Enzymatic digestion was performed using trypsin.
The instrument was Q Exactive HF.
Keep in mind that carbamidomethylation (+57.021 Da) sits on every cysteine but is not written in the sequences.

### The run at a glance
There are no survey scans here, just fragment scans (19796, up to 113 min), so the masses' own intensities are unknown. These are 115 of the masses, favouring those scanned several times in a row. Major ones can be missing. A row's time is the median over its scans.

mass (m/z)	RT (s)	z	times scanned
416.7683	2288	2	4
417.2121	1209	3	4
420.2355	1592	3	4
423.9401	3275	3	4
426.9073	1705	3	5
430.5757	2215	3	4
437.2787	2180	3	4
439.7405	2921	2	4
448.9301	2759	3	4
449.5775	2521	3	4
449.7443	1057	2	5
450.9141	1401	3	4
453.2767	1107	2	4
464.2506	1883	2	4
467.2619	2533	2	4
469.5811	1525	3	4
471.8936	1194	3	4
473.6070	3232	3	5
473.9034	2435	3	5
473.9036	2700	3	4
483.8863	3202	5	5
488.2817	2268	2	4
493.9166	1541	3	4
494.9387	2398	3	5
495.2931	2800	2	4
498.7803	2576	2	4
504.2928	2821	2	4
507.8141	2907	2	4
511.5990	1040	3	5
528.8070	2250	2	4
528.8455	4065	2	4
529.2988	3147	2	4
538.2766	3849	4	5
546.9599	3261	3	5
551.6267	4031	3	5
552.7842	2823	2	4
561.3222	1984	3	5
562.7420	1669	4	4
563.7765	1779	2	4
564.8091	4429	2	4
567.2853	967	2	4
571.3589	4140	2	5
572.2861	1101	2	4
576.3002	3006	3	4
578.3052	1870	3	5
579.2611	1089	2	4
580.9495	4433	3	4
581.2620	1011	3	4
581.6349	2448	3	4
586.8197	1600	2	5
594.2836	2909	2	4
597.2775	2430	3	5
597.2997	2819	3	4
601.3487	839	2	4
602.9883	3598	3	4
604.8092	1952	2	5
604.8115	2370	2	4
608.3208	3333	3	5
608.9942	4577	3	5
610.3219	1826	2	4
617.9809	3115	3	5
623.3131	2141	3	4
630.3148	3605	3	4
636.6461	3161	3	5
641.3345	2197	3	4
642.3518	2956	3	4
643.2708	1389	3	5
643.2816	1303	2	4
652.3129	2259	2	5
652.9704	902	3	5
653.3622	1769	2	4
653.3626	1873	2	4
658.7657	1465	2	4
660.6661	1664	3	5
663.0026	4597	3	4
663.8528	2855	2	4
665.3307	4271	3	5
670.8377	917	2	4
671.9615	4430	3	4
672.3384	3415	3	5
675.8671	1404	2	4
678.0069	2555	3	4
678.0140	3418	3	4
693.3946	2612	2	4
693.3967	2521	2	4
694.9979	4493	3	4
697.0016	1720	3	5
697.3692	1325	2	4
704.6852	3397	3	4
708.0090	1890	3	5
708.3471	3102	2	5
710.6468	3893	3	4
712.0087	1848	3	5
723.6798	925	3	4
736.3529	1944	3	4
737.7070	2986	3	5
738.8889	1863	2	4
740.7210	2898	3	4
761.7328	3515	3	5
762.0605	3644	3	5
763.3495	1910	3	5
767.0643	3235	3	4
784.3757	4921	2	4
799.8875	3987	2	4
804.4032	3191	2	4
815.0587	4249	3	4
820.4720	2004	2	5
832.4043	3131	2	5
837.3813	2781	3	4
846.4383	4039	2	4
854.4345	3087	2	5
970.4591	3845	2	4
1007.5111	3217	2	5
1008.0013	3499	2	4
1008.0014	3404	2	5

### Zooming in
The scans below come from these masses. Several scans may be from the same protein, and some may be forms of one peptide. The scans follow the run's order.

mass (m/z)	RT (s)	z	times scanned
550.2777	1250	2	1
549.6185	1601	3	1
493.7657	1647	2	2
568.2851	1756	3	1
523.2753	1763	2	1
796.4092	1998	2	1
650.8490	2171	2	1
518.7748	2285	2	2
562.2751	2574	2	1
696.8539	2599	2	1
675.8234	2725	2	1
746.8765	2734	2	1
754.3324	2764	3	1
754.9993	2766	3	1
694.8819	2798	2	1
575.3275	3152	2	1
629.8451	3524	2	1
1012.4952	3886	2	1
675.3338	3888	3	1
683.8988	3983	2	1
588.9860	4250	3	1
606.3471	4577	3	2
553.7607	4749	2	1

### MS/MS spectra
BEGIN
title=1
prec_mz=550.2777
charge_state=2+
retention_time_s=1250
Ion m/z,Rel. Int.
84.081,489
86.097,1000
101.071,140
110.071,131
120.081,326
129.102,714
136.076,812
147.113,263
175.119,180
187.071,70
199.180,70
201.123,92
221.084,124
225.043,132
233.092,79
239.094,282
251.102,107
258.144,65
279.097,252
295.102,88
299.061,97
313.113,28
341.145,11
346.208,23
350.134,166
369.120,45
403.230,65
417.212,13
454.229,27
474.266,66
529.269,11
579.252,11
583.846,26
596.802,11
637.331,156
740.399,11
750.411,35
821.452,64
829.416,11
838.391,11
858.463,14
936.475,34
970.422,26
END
Ranking:
1. YDAIYAGAQK	99%
Fragment annotation: 84.081: imm. K-NH3, 86.097: imm. L/I, 101.071: imm. Q, 129.102: y1-H2O, 136.076: imm. Y, 147.113: y1, 187.071: internal-DA, 251.102: a2, 258.144: y2-NH3, 279.097: b2, 346.208: y3, 350.134: b3, 403.230: y4, 474.266: y5, 637.331: y6, 750.411: y7, 821.452: y8, 936.475: y9

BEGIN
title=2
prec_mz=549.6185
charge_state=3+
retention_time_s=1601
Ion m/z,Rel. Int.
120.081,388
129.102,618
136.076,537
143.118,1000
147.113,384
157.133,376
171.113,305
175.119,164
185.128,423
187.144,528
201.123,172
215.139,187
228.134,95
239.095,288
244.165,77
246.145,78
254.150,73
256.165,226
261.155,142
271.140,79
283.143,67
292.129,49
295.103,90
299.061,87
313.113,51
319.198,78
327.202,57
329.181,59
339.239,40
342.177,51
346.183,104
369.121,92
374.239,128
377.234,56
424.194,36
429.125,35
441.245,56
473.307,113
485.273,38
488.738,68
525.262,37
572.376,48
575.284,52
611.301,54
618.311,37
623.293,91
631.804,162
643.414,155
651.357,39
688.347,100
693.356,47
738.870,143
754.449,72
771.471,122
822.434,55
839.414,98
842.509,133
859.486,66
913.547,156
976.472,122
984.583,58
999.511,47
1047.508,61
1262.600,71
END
Ranking:
1. GITINTAHVEYETAK	99%
Fragment annotation: 129.102: y1-H2O, 136.076: imm. Y, 143.118: a2, 147.113: y1, 171.113: b2, 201.123: y2-NH3, 244.165: a3, 254.150: b3-H2O, 319.198: y3, 329.181: internal-TIN, 424.194: internal-NTAH, 488.738: y8++, 611.301: y5, 623.293: y11-NH3++, 631.804: y11++, 688.347: y12++, 738.870: y13++, 839.414: y7, 976.472: y8, 1047.508: y9, 1262.600: y11

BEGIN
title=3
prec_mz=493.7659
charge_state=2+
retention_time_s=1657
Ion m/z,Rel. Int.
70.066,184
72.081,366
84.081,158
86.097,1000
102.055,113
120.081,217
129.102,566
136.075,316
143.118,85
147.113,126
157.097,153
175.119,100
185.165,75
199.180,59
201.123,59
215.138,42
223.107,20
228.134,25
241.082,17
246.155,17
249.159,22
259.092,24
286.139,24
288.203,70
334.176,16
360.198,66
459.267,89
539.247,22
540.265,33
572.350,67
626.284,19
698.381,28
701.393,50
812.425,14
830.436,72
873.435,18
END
Ranking:
1. GVEELVNAR	99%
Fragment annotation: 72.081: imm. V, 86.097: imm. L/I, 102.055: imm. E, 129.102: a2, 157.097: b2, 175.119: y1, 241.082: internal-EE-H2O, 246.155: y2, 259.092: internal-EE, 286.139: b3, 360.198: y3, 459.267: y4, 572.350: y5, 701.393: y6, 830.436: y7

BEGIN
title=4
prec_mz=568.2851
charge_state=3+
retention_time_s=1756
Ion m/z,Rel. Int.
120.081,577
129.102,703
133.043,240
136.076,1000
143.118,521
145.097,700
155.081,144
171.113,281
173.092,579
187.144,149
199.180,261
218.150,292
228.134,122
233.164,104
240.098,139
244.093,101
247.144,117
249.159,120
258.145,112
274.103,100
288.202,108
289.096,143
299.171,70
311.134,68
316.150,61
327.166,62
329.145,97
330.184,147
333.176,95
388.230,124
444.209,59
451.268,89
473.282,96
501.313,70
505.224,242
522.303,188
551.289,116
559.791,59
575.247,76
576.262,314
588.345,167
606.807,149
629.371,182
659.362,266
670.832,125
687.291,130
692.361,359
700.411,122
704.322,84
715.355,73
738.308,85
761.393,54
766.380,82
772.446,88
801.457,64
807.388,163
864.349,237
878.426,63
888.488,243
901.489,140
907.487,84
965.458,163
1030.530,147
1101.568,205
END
Ranking:
1. TATAEQAEEIHAYIR	99%
Fragment annotation: 136.076: imm. Y, 145.097: a2, 155.081: b2-H2O, 173.092: b2, 288.202: y2, 311.134: internal-AEQ-H2O, 327.166: b4-H2O, 329.145: internal-AEQ, 330.184: y5++, 451.268: y3, 522.303: y4, 551.289: y9++, 606.807: y10-NH3++, 659.362: y5, 670.832: y11-H2O++, 715.355: y12++, 772.446: y6, 901.489: y7, 1030.530: y8, 1101.568: y9

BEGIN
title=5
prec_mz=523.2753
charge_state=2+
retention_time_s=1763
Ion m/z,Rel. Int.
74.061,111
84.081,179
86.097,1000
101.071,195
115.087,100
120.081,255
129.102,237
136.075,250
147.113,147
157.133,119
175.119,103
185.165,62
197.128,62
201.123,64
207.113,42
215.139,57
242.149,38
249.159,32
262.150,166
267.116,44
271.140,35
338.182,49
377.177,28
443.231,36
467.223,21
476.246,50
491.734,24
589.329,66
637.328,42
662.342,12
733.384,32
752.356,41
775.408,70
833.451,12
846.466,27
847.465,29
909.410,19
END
Ranking:
1. AAQWIVDSR	95%
Fragment annotation: 86.097: imm. L/I, 101.071: imm. Q, 115.087: a2, 175.119: y1, 262.150: y2, 271.140: b3, 377.177: y3, 443.231: y7-H2O++, 476.246: y4, 589.329: y5, 775.408: y6

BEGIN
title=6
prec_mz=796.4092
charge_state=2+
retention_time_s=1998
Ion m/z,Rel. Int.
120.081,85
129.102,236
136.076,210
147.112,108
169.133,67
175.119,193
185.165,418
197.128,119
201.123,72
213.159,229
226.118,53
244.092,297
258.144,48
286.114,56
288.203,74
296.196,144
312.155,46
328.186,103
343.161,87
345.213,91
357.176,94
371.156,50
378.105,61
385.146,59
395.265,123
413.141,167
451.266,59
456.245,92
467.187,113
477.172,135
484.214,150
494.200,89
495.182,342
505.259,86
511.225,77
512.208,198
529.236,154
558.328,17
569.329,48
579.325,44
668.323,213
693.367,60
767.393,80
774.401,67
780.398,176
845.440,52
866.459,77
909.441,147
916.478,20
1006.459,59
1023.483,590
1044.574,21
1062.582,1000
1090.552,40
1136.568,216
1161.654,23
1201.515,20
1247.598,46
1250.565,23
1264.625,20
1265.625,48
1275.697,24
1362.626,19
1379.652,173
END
Ranking:
1. LVDQINESNQYIR	99%
Fragment annotation: 136.076: imm. Y, 175.119: y1, 185.165: a2, 213.159: b2, 288.203: y2, 328.186: b3, 343.161: internal-VDQ, 357.176: internal-DQI, 451.266: y3, 456.245: b4, 569.329: b5, 579.325: y4, 693.367: y5, 780.398: y6, 909.441: y7, 1006.459: y8-NH3, 1023.483: y8, 1136.568: y9, 1247.598: y10-NH3, 1264.625: y10, 1362.626: y11-NH3, 1379.652: y11

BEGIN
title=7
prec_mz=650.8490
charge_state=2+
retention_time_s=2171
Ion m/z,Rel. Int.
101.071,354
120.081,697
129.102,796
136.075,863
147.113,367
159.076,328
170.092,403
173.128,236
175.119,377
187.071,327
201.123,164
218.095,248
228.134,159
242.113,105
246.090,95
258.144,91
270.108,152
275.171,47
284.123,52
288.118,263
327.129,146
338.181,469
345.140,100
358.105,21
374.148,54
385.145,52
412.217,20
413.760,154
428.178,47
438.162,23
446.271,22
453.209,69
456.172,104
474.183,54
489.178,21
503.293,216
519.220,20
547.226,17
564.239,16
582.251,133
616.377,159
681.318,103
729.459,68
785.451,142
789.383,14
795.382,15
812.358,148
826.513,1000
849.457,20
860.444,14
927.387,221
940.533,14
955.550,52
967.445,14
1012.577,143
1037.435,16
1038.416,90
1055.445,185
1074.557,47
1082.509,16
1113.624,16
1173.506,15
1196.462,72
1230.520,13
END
Ranking:
1. DATGEPIIGATVR at M+1	99%
Fragment annotation: 159.076: a2, 175.119: y1, 187.071: b2, 270.108: b3-H2O, 284.123: internal-GEP, 288.118: b3, 327.129: b4-H2O, 345.140: b4, 413.760: y8++, 446.271: y4, 456.172: b5-H2O, 474.183: b5, 503.293: y5, 616.377: y6, 729.459: y7, 826.513: y8, 955.550: y9, 1012.577: y10, 1113.624: y11

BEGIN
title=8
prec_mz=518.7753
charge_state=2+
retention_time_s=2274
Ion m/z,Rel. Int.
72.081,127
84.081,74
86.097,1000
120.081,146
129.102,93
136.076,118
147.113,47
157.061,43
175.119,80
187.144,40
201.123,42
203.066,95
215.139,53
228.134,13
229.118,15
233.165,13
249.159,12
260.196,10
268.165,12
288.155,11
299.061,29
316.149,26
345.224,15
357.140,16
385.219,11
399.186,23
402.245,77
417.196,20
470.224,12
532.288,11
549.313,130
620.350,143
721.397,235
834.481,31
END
Ranking:
1. SDITAFGGIR	99%
Fragment annotation: 86.097: imm. L/I, 120.081: imm. F, 175.119: y1, 187.144: internal-IT-CO, 201.123: internal-DI-CO, 203.066: b2, 215.139: internal-IT, 228.134: internal-GGI, 229.118: internal-DI, 288.155: a3, 316.149: b3, 345.224: y3, 385.219: y4-NH3, 399.186: b4-H2O, 402.245: y4, 417.196: b4, 470.224: b5-H2O, 532.288: y5-NH3, 549.313: y5, 620.350: y6, 721.397: y7, 834.481: y8

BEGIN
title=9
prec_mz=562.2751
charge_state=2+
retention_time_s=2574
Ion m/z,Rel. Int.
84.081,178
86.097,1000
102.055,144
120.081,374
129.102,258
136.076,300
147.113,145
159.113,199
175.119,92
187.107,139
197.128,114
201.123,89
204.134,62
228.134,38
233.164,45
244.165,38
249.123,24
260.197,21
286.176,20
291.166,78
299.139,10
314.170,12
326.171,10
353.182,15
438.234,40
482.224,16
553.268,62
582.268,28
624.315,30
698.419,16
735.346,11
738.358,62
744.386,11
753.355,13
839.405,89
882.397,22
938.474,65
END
Ranking:
1. QLEEWFSGK	99%
Fragment annotation: 84.081: imm. K-NH3, 86.097: imm. L/I, 102.055: imm. E, 120.081: imm. F, 129.102: y1-H2O, 147.113: y1, 187.107: y2-NH3, 204.134: y2, 291.166: y3, 353.182: b3-H2O, 438.234: y4, 482.224: b4-H2O, 553.268: prec-H2O++, 624.315: y5, 735.346: y6-H2O, 753.355: y6, 882.397: y7
Likely also present: SVVTGVEMFR (2+), giving 175.119: y1, 286.176: b3, 582.268: y4, 738.358: y6, 839.405: y7, 938.474: y8

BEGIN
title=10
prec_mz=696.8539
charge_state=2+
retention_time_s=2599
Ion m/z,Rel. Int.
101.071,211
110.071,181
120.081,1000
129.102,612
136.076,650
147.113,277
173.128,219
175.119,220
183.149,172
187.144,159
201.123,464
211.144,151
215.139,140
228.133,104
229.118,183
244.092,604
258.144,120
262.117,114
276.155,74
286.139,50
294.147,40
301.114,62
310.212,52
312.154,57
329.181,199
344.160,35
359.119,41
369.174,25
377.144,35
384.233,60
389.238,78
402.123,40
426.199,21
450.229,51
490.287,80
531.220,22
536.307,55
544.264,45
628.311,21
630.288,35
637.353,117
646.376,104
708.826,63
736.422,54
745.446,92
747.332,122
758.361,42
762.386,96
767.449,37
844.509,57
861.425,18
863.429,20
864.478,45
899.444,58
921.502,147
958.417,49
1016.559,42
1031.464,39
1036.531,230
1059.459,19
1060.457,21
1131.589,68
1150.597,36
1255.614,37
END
Ranking:
1. AGDIDGGAVTFIEK	99%
Fragment annotation: 101.071: a2, 120.081: imm. F, 129.102: y1-H2O, 147.113: y1, 228.133: internal-GAV, 244.092: b3, 258.144: y2-H2O, 276.155: y2, 286.139: internal-GDI, 301.114: internal-DGGA, 329.181: internal-GAVT, 389.238: y3, 536.307: y4, 637.353: y5, 736.422: y6, 864.478: y8, 921.502: y9, 1036.531: y10

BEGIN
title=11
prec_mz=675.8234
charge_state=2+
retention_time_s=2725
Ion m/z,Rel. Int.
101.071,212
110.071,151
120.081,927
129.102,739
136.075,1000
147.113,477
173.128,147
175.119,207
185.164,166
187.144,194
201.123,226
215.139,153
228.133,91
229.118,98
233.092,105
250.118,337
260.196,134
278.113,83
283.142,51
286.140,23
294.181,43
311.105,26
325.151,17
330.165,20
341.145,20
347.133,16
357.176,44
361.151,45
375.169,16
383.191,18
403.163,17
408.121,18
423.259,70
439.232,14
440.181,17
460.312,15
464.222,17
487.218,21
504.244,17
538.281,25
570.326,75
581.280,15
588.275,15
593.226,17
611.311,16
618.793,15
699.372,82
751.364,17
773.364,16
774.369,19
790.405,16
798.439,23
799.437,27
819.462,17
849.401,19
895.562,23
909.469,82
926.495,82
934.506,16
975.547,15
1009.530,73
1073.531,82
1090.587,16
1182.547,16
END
Ranking:
1. NYM[Oxidation]QVEFYLK	99%
Fragment annotation: 101.071: imm. Q, 120.081: imm. F, 129.102: y1-H2O, 136.075: imm. Y, 147.113: y1, 201.123: internal-VE-CO, 228.133: internal-QV, 229.118: internal-VE, 250.118: a2, 260.196: y2, 278.113: b2, 311.105: internal-YM[Oxidation], 357.176: internal-QVE, 361.151: b3-CH4SO, 375.169: internal-M[Oxidation]QV, 408.121: b3-NH3, 423.259: y3, 440.181: internal-EFY, 504.244: internal-QVEF, 570.326: y4, 588.275: b5-CH4SO, 699.372: y5, 798.439: y6, 909.469: y7-NH3, 926.495: y7, 1009.530: y8-CH4SO, 1073.531: y8

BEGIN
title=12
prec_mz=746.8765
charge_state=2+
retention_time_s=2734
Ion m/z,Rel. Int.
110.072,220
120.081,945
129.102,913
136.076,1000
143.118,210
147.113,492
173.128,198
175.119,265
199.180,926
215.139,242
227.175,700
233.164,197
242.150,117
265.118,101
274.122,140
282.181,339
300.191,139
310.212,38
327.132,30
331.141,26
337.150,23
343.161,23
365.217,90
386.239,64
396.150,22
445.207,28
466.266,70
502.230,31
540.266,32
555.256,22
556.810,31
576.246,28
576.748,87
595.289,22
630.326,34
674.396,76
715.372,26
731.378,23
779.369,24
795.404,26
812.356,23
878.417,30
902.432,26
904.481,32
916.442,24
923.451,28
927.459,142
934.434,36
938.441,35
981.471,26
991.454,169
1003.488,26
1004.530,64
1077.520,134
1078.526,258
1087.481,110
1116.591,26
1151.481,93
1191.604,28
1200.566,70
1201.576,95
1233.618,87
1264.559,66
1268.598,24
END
Ranking:
1. LILCGGM[Oxidation]TYTFAK at M+2	99%
Fragment annotation: 120.081: imm. F, 129.102: y1-H2O, 136.076: imm. Y, 147.113: y1, 199.180: a2, 227.175: b2, 265.118: internal-TY, 274.122: internal-LC, 331.141: internal-LCG, 365.217: y3, 466.266: y4, 576.246: y10++, 576.748: y10++ iso1, 927.459: y9-CH4SO, 934.434: y8, 991.454: y9, 1087.481: y10-CH4SO, 1151.481: y10, 1200.566: y11-CH4SO, 1201.576: y11-CH4SO iso1, 1264.559: y11

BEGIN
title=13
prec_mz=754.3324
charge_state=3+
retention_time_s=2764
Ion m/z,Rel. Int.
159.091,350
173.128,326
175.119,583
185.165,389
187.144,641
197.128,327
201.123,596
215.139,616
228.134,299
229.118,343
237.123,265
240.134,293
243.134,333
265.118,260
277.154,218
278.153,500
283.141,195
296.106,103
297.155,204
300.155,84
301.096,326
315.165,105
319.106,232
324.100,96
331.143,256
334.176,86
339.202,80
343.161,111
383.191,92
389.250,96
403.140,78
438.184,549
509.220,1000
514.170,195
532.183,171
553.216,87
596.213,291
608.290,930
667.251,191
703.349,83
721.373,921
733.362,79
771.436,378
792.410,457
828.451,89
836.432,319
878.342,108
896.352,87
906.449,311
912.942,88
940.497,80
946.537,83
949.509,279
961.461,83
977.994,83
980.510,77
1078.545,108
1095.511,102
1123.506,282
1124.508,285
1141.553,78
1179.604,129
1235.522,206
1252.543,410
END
Ranking:
1. ASCYNAQTIEGCNALVACMK	99%
Fragment annotation: 278.153: y2, 300.155: internal-IEG, 301.096: b3-H2O, 319.106: b3, 331.143: internal-VAC, 403.140: internal-GCNA, 438.184: y3, 509.220: y4, 596.213: b5, 608.290: y5, 667.251: b6, 721.373: y6, 792.410: y7, 878.342: b8-H2O, 896.352: b8, 906.449: y8, 1123.506: y10, 1124.508: y10 iso1, 1235.522: y11-NH3, 1252.543: y11

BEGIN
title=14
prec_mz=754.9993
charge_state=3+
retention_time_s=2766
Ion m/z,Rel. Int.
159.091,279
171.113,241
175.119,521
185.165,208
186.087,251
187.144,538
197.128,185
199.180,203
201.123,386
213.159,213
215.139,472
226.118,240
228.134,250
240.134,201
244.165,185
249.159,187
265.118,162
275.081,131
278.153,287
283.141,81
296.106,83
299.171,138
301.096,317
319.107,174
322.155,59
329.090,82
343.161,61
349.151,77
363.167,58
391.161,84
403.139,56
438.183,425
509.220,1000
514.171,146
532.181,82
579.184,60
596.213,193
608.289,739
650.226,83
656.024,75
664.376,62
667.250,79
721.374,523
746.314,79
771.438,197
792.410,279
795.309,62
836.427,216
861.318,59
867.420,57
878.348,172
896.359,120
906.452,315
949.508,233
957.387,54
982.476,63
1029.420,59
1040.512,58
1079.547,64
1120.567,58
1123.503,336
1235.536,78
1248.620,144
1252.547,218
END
Ranking:
1. ASCYNAQTIEGCNALVACMK at M+2	99%
Fragment annotation: 171.113: internal-VA, 185.165: internal-LV-CO, 186.087: internal-NA, 187.144: internal-TI-CO, 197.128: internal-TI-H2O, 213.159: internal-LV, 215.139: internal-TI, 275.081: internal-CN, 278.153: y2, 299.171: internal-NAL, 301.096: b3-H2O, 319.107: b3, 349.151: internal-YNA, 403.139: internal-GCNA, 438.183: y3, 509.220: y4, 579.184: b5-NH3, 596.213: b5, 608.289: y5, 650.226: b6-NH3, 667.250: b6, 721.374: y6, 792.410: y7, 795.309: b7, 878.348: b8-H2O, 896.359: b8, 906.452: y8, 1123.503: y10, 1252.547: y11

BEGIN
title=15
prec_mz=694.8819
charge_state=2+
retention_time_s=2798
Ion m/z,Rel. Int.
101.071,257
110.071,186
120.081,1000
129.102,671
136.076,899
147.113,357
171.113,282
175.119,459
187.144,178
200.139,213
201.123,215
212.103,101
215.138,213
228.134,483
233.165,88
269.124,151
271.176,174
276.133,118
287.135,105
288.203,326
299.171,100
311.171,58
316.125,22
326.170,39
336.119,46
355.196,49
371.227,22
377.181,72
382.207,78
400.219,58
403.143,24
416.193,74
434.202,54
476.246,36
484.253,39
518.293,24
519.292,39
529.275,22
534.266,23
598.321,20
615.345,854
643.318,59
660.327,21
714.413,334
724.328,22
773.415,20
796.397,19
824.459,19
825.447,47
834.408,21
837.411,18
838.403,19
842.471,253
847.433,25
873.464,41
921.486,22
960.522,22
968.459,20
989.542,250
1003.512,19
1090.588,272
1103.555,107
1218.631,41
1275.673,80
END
Ranking:
1. IGGATFQVPTEIR	99%
Fragment annotation: 101.071: imm. Q, 120.081: imm. F, 171.113: b2, 175.119: y1, 200.139: a3, 228.134: b3, 271.176: y2-NH3, 276.133: internal-FQ, 287.135: internal-GGAT, 288.203: y2, 299.171: b4, 377.181: internal-TFQ, 382.207: b5-H2O, 400.219: b5, 476.246: internal-TFQV, 518.293: y4, 529.275: b6-H2O, 598.321: y5-NH3, 615.345: y5, 714.413: y6, 824.459: y7-H2O, 825.447: y7-NH3, 842.471: y7, 989.542: y8, 1090.588: y9, 1275.673: y12

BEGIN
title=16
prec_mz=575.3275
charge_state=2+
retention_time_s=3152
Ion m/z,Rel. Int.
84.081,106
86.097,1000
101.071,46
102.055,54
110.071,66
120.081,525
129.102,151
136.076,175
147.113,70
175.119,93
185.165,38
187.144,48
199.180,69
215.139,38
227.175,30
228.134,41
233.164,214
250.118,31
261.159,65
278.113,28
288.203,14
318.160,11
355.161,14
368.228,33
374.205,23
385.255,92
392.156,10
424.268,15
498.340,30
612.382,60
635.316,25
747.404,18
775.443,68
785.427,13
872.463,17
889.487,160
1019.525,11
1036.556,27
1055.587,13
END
Ranking:
1. LFNYNIPLR	99%
Fragment annotation: 86.097: imm. L/I, 120.081: imm. F, 136.076: imm. Y, 175.119: y1, 228.134: internal-NI, 233.164: a2, 250.118: internal-NY-CO, 261.159: b2, 278.113: internal-NY, 288.203: y2, 368.228: y3-NH3, 385.255: y3, 392.156: internal-NYN, 498.340: y4, 612.382: y5, 775.443: y6, 872.463: y7-NH3, 889.487: y7, 1019.525: y8-NH3, 1036.556: y8

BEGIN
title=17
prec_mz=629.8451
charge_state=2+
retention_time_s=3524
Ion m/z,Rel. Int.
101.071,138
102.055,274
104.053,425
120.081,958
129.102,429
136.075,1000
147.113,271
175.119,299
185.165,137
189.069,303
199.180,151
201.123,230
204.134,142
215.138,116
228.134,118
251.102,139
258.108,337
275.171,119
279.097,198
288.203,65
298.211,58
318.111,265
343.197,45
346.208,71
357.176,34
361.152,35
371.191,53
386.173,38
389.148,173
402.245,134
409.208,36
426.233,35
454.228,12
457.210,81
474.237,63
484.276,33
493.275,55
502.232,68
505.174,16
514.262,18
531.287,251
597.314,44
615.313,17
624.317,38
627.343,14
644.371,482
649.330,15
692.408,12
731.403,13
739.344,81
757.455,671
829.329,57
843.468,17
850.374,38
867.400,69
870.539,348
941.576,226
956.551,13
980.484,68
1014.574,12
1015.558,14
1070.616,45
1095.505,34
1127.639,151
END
Ranking:
1. MGEALLLENLR	99%
Fragment annotation: 102.055: imm. E, 104.053: imm. M, 175.119: y1, 189.069: b2, 228.134: internal-NL, 258.108: internal-GEA, 288.203: y2, 298.211: internal-ALL, 318.111: b3, 357.176: internal-LEN, 361.152: a4, 371.191: internal-GEAL, 389.148: b4, 402.245: y3, 474.237: a5, 502.232: b5, 514.262: y4-NH3, 531.287: y4, 615.313: b6, 627.343: y5-NH3, 644.371: y5, 757.455: y6, 870.539: y7, 941.576: y8, 1070.616: y9, 1127.639: y10

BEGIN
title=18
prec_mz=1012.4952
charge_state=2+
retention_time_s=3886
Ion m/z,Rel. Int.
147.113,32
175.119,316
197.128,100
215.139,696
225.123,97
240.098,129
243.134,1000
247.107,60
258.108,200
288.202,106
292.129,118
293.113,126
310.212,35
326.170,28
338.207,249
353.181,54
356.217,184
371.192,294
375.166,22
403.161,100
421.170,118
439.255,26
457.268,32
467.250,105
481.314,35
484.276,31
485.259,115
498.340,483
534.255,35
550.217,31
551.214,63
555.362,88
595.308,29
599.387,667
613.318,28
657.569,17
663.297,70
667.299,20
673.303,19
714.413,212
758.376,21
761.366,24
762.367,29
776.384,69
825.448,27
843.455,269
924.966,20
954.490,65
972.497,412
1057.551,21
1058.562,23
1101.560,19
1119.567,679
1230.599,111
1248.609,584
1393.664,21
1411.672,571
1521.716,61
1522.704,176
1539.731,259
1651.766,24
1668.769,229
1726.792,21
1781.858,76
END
Ranking:
1. EILEQYEFEEDTPIIR	99%
Fragment annotation: 175.119: y1, 215.139: a2, 225.123: b2-H2O, 240.098: internal-EQ-H2O, 243.134: b2, 258.108: internal-EQ, 288.202: y2, 292.129: internal-QY, 293.113: internal-YE, 338.207: b3-H2O, 353.181: internal-LEQ-H2O, 356.217: b3, 371.192: internal-LEQ, 403.161: internal-EQY-H2O, 421.170: internal-EQY, 457.268: a4, 467.250: b4-H2O, 481.314: y4-NH3, 484.276: internal-ILEQ, 485.259: b4, 498.340: y4, 534.255: internal-LEQY, 550.217: internal-EQYE, 595.308: b5-H2O, 599.387: y5, 613.318: b5, 714.413: y6, 758.376: b6-H2O, 761.366: y12-H2O++, 776.384: b6, 825.448: y7-H2O, 843.455: y7, 954.490: y8-H2O, 972.497: y8, 1101.560: y9-H2O, 1119.567: y9, 1230.599: y10-H2O, 1248.609: y10, 1393.664: y11-H2O, 1411.672: y11, 1521.716: y12-H2O, 1522.704: y12-NH3, 1539.731: y12, 1668.769: y13, 1781.858: y14

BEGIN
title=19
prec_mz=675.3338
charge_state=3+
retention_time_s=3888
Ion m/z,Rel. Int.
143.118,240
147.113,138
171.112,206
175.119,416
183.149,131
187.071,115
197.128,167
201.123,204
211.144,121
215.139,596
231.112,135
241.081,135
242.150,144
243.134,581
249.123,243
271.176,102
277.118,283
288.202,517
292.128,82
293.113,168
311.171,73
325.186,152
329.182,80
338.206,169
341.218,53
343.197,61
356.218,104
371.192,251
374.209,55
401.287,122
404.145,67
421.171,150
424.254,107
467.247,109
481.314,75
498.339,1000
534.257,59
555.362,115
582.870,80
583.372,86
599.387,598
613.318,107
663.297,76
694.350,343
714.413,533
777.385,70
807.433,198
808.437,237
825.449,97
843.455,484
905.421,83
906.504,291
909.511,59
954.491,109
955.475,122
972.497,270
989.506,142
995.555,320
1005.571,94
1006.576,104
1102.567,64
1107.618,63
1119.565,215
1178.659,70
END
Same neutral mass as scan 18, at another charge and at about the same time. The peaks in common include scan 18's y1, y2, y4, y5, y6, y7, y8 and y9.
Ranking:
1. EILEQYEFEEDTPIIR	99%
Fragment annotation: 175.119: y1, 183.149: internal-PI-CO, 211.144: internal-PI, 215.139: a2, 243.134: b2, 249.123: internal-EF-CO, 271.176: y2-NH3, 277.118: internal-EF, 288.202: y2, 292.128: internal-QY, 293.113: internal-YE, 338.206: b3-H2O, 356.218: b3, 371.192: internal-LEQ, 401.287: y3, 421.171: internal-EQY, 467.247: b4-H2O, 481.314: y4-NH3, 498.339: y4, 534.257: internal-LEQY, 599.387: y5, 613.318: b5, 714.413: y6, 825.449: y7-H2O, 843.455: y7, 905.421: b7, 954.491: y8-H2O, 955.475: y8-NH3, 972.497: y8, 1119.565: y9

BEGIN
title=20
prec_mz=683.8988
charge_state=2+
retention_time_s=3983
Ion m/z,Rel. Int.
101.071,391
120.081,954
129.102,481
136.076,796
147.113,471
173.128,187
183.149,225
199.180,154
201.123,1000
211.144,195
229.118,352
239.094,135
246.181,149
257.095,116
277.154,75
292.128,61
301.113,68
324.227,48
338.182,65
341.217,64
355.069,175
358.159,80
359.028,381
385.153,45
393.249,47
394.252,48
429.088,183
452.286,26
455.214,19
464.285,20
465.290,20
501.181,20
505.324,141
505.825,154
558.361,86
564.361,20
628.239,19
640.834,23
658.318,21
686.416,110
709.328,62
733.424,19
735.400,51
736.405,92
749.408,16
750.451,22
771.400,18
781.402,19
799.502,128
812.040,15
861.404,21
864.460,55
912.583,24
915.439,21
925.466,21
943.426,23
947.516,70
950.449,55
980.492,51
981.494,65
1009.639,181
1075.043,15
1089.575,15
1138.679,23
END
Ranking:
1. DIEPLLQANLIK	99%
Fragment annotation: 101.071: imm. Q, 129.102: y1-H2O, 147.113: y1, 201.123: a2, 229.118: b2, 324.227: internal-PLL, 341.217: internal-NLI, 358.159: b3, 452.286: internal-PLLQ, 455.214: b4, 505.324: y9++, 505.825: y9++ iso1, 558.361: y5, 686.416: y6, 799.502: y7, 912.583: y8, 1009.639: y9, 1138.679: y10

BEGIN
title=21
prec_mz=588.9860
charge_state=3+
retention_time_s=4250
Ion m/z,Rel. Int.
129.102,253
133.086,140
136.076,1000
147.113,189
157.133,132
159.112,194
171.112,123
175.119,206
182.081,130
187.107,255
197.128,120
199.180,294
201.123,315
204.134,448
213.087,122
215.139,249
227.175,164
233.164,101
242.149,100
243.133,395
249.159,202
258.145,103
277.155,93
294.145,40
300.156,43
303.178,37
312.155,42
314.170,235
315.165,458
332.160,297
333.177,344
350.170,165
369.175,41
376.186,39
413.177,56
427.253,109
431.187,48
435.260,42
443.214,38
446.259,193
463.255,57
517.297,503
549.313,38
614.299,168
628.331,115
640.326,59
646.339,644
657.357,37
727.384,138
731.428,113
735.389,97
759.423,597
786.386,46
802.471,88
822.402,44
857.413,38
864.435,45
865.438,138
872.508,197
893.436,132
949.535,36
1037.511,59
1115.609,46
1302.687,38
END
Ranking:
1. VSYISTGGGALLEAIEGK	99%
Fragment annotation: 129.102: y1-H2O, 136.076: imm. Y, 147.113: y1, 159.112: a2, 187.107: b2, 199.180: internal-LL-CO, 201.123: internal-IS, 204.134: y2, 215.139: internal-LE-CO, 227.175: internal-LL, 242.149: internal-GAL, 243.133: internal-LE, 249.159: internal-YI-CO, 277.155: internal-YI, 300.156: internal-IEG, 314.170: internal-LEA, 315.165: y3-H2O, 332.160: b3-H2O, 333.177: y3, 350.170: b3, 427.253: internal-ALLE, 435.260: a4, 443.214: internal-EAIE, 446.259: y4, 463.255: b4, 517.297: y5, 628.331: y6-H2O, 646.339: y6, 759.423: y7, 822.402: b9, 865.438: a10, 872.508: y8, 893.436: b10, 1302.687: y14

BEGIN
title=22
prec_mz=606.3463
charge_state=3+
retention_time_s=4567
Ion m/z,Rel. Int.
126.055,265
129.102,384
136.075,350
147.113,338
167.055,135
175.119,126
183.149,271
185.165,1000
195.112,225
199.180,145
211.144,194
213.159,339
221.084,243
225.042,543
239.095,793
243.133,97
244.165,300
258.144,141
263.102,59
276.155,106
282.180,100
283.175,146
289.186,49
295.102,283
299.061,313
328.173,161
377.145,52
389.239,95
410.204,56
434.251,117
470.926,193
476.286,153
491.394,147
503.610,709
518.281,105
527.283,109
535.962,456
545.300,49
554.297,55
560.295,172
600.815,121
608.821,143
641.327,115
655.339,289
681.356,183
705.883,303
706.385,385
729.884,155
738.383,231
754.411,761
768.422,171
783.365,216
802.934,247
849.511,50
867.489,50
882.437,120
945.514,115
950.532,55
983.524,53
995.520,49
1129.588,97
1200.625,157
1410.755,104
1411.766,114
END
Ranking:
1. LVPPPLAFDVLHEIEK	99%
Fragment annotation: 129.102: y1-H2O, 147.113: y1, 185.165: a2, 213.159: b2, 258.144: y2-H2O, 276.155: y2, 282.180: internal-PLA, 328.173: y5++, 389.239: y3, 434.251: y7++, 476.286: internal-PPPLA, 518.281: y4, 600.815: y10++, 641.327: internal-PPLAFD, 655.339: y5, 705.883: y12++, 706.385: y12++ iso1, 754.411: y13++, 768.422: y6, 802.934: y14++, 867.489: y7, 950.532: b9, 1129.588: y9, 1200.625: y10, 1410.755: y12, 1411.766: y12 iso1

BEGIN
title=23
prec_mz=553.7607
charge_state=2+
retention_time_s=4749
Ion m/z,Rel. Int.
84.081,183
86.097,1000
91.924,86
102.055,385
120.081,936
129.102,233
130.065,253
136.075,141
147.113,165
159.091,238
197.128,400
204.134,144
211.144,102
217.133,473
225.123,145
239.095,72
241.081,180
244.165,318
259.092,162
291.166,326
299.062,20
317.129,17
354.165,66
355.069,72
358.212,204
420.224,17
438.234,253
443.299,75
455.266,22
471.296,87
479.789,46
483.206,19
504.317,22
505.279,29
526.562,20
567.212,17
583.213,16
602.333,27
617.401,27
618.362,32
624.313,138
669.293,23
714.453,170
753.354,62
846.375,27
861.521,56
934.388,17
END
Relative to scan 9, the neutral mass is about 17.03 Da lighter. Shared peaks include that scan's y1, y2, y3, y4, y5 and y6.
Ranking:
1. [Gln->pyro-Glu]-QLEEWFSGK	99%
Fragment annotation: 84.081: imm. K-NH3, 86.097: imm. L/I, 102.055: imm. E, 120.081: imm. F, 129.102: y1-H2O, 147.113: y1, 159.091: imm. W, 197.128: a2, 204.134: y2, 225.123: b2, 241.081: internal-EE-H2O, 259.092: internal-EE, 291.166: y3, 354.165: b3, 420.224: y4-H2O, 438.234: y4, 483.206: b4, 624.313: y5, 669.293: b5, 753.354: y6

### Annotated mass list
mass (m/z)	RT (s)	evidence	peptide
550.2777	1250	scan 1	YDAIYAGAQK
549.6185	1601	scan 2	GITINTAHVEYETAK
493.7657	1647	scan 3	GVEELVNAR
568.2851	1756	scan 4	TATAEQAEEIHAYIR
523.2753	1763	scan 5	AAQWIVDSR
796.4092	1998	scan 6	LVDQINESNQYIR
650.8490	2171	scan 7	DATGEPIIGATVR at M+1
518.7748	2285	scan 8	SDITAFGGIR
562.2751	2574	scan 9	QLEEWFSGK
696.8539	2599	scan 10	AGDIDGGAVTFIEK
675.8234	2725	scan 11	NYM[Oxidation]QVEFYLK
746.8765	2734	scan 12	LILCGGM[Oxidation]TYTFAK at M+2
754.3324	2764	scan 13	ASCYNAQTIEGCNALVACMK
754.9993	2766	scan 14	ASCYNAQTIEGCNALVACMK at M+2
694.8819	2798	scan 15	IGGATFQVPTEIR
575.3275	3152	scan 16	LFNYNIPLR
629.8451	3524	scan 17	MGEALLLENLR
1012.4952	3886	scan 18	EILEQYEFEEDTPIIR
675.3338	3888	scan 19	EILEQYEFEEDTPIIR
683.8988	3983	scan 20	DIEPLLQANLIK
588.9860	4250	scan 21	VSYISTGGGALLEAIEGK
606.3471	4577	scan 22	LVPPPLAFDVLHEIEK
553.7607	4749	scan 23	[Gln->pyro-Glu]-QLEEWFSGK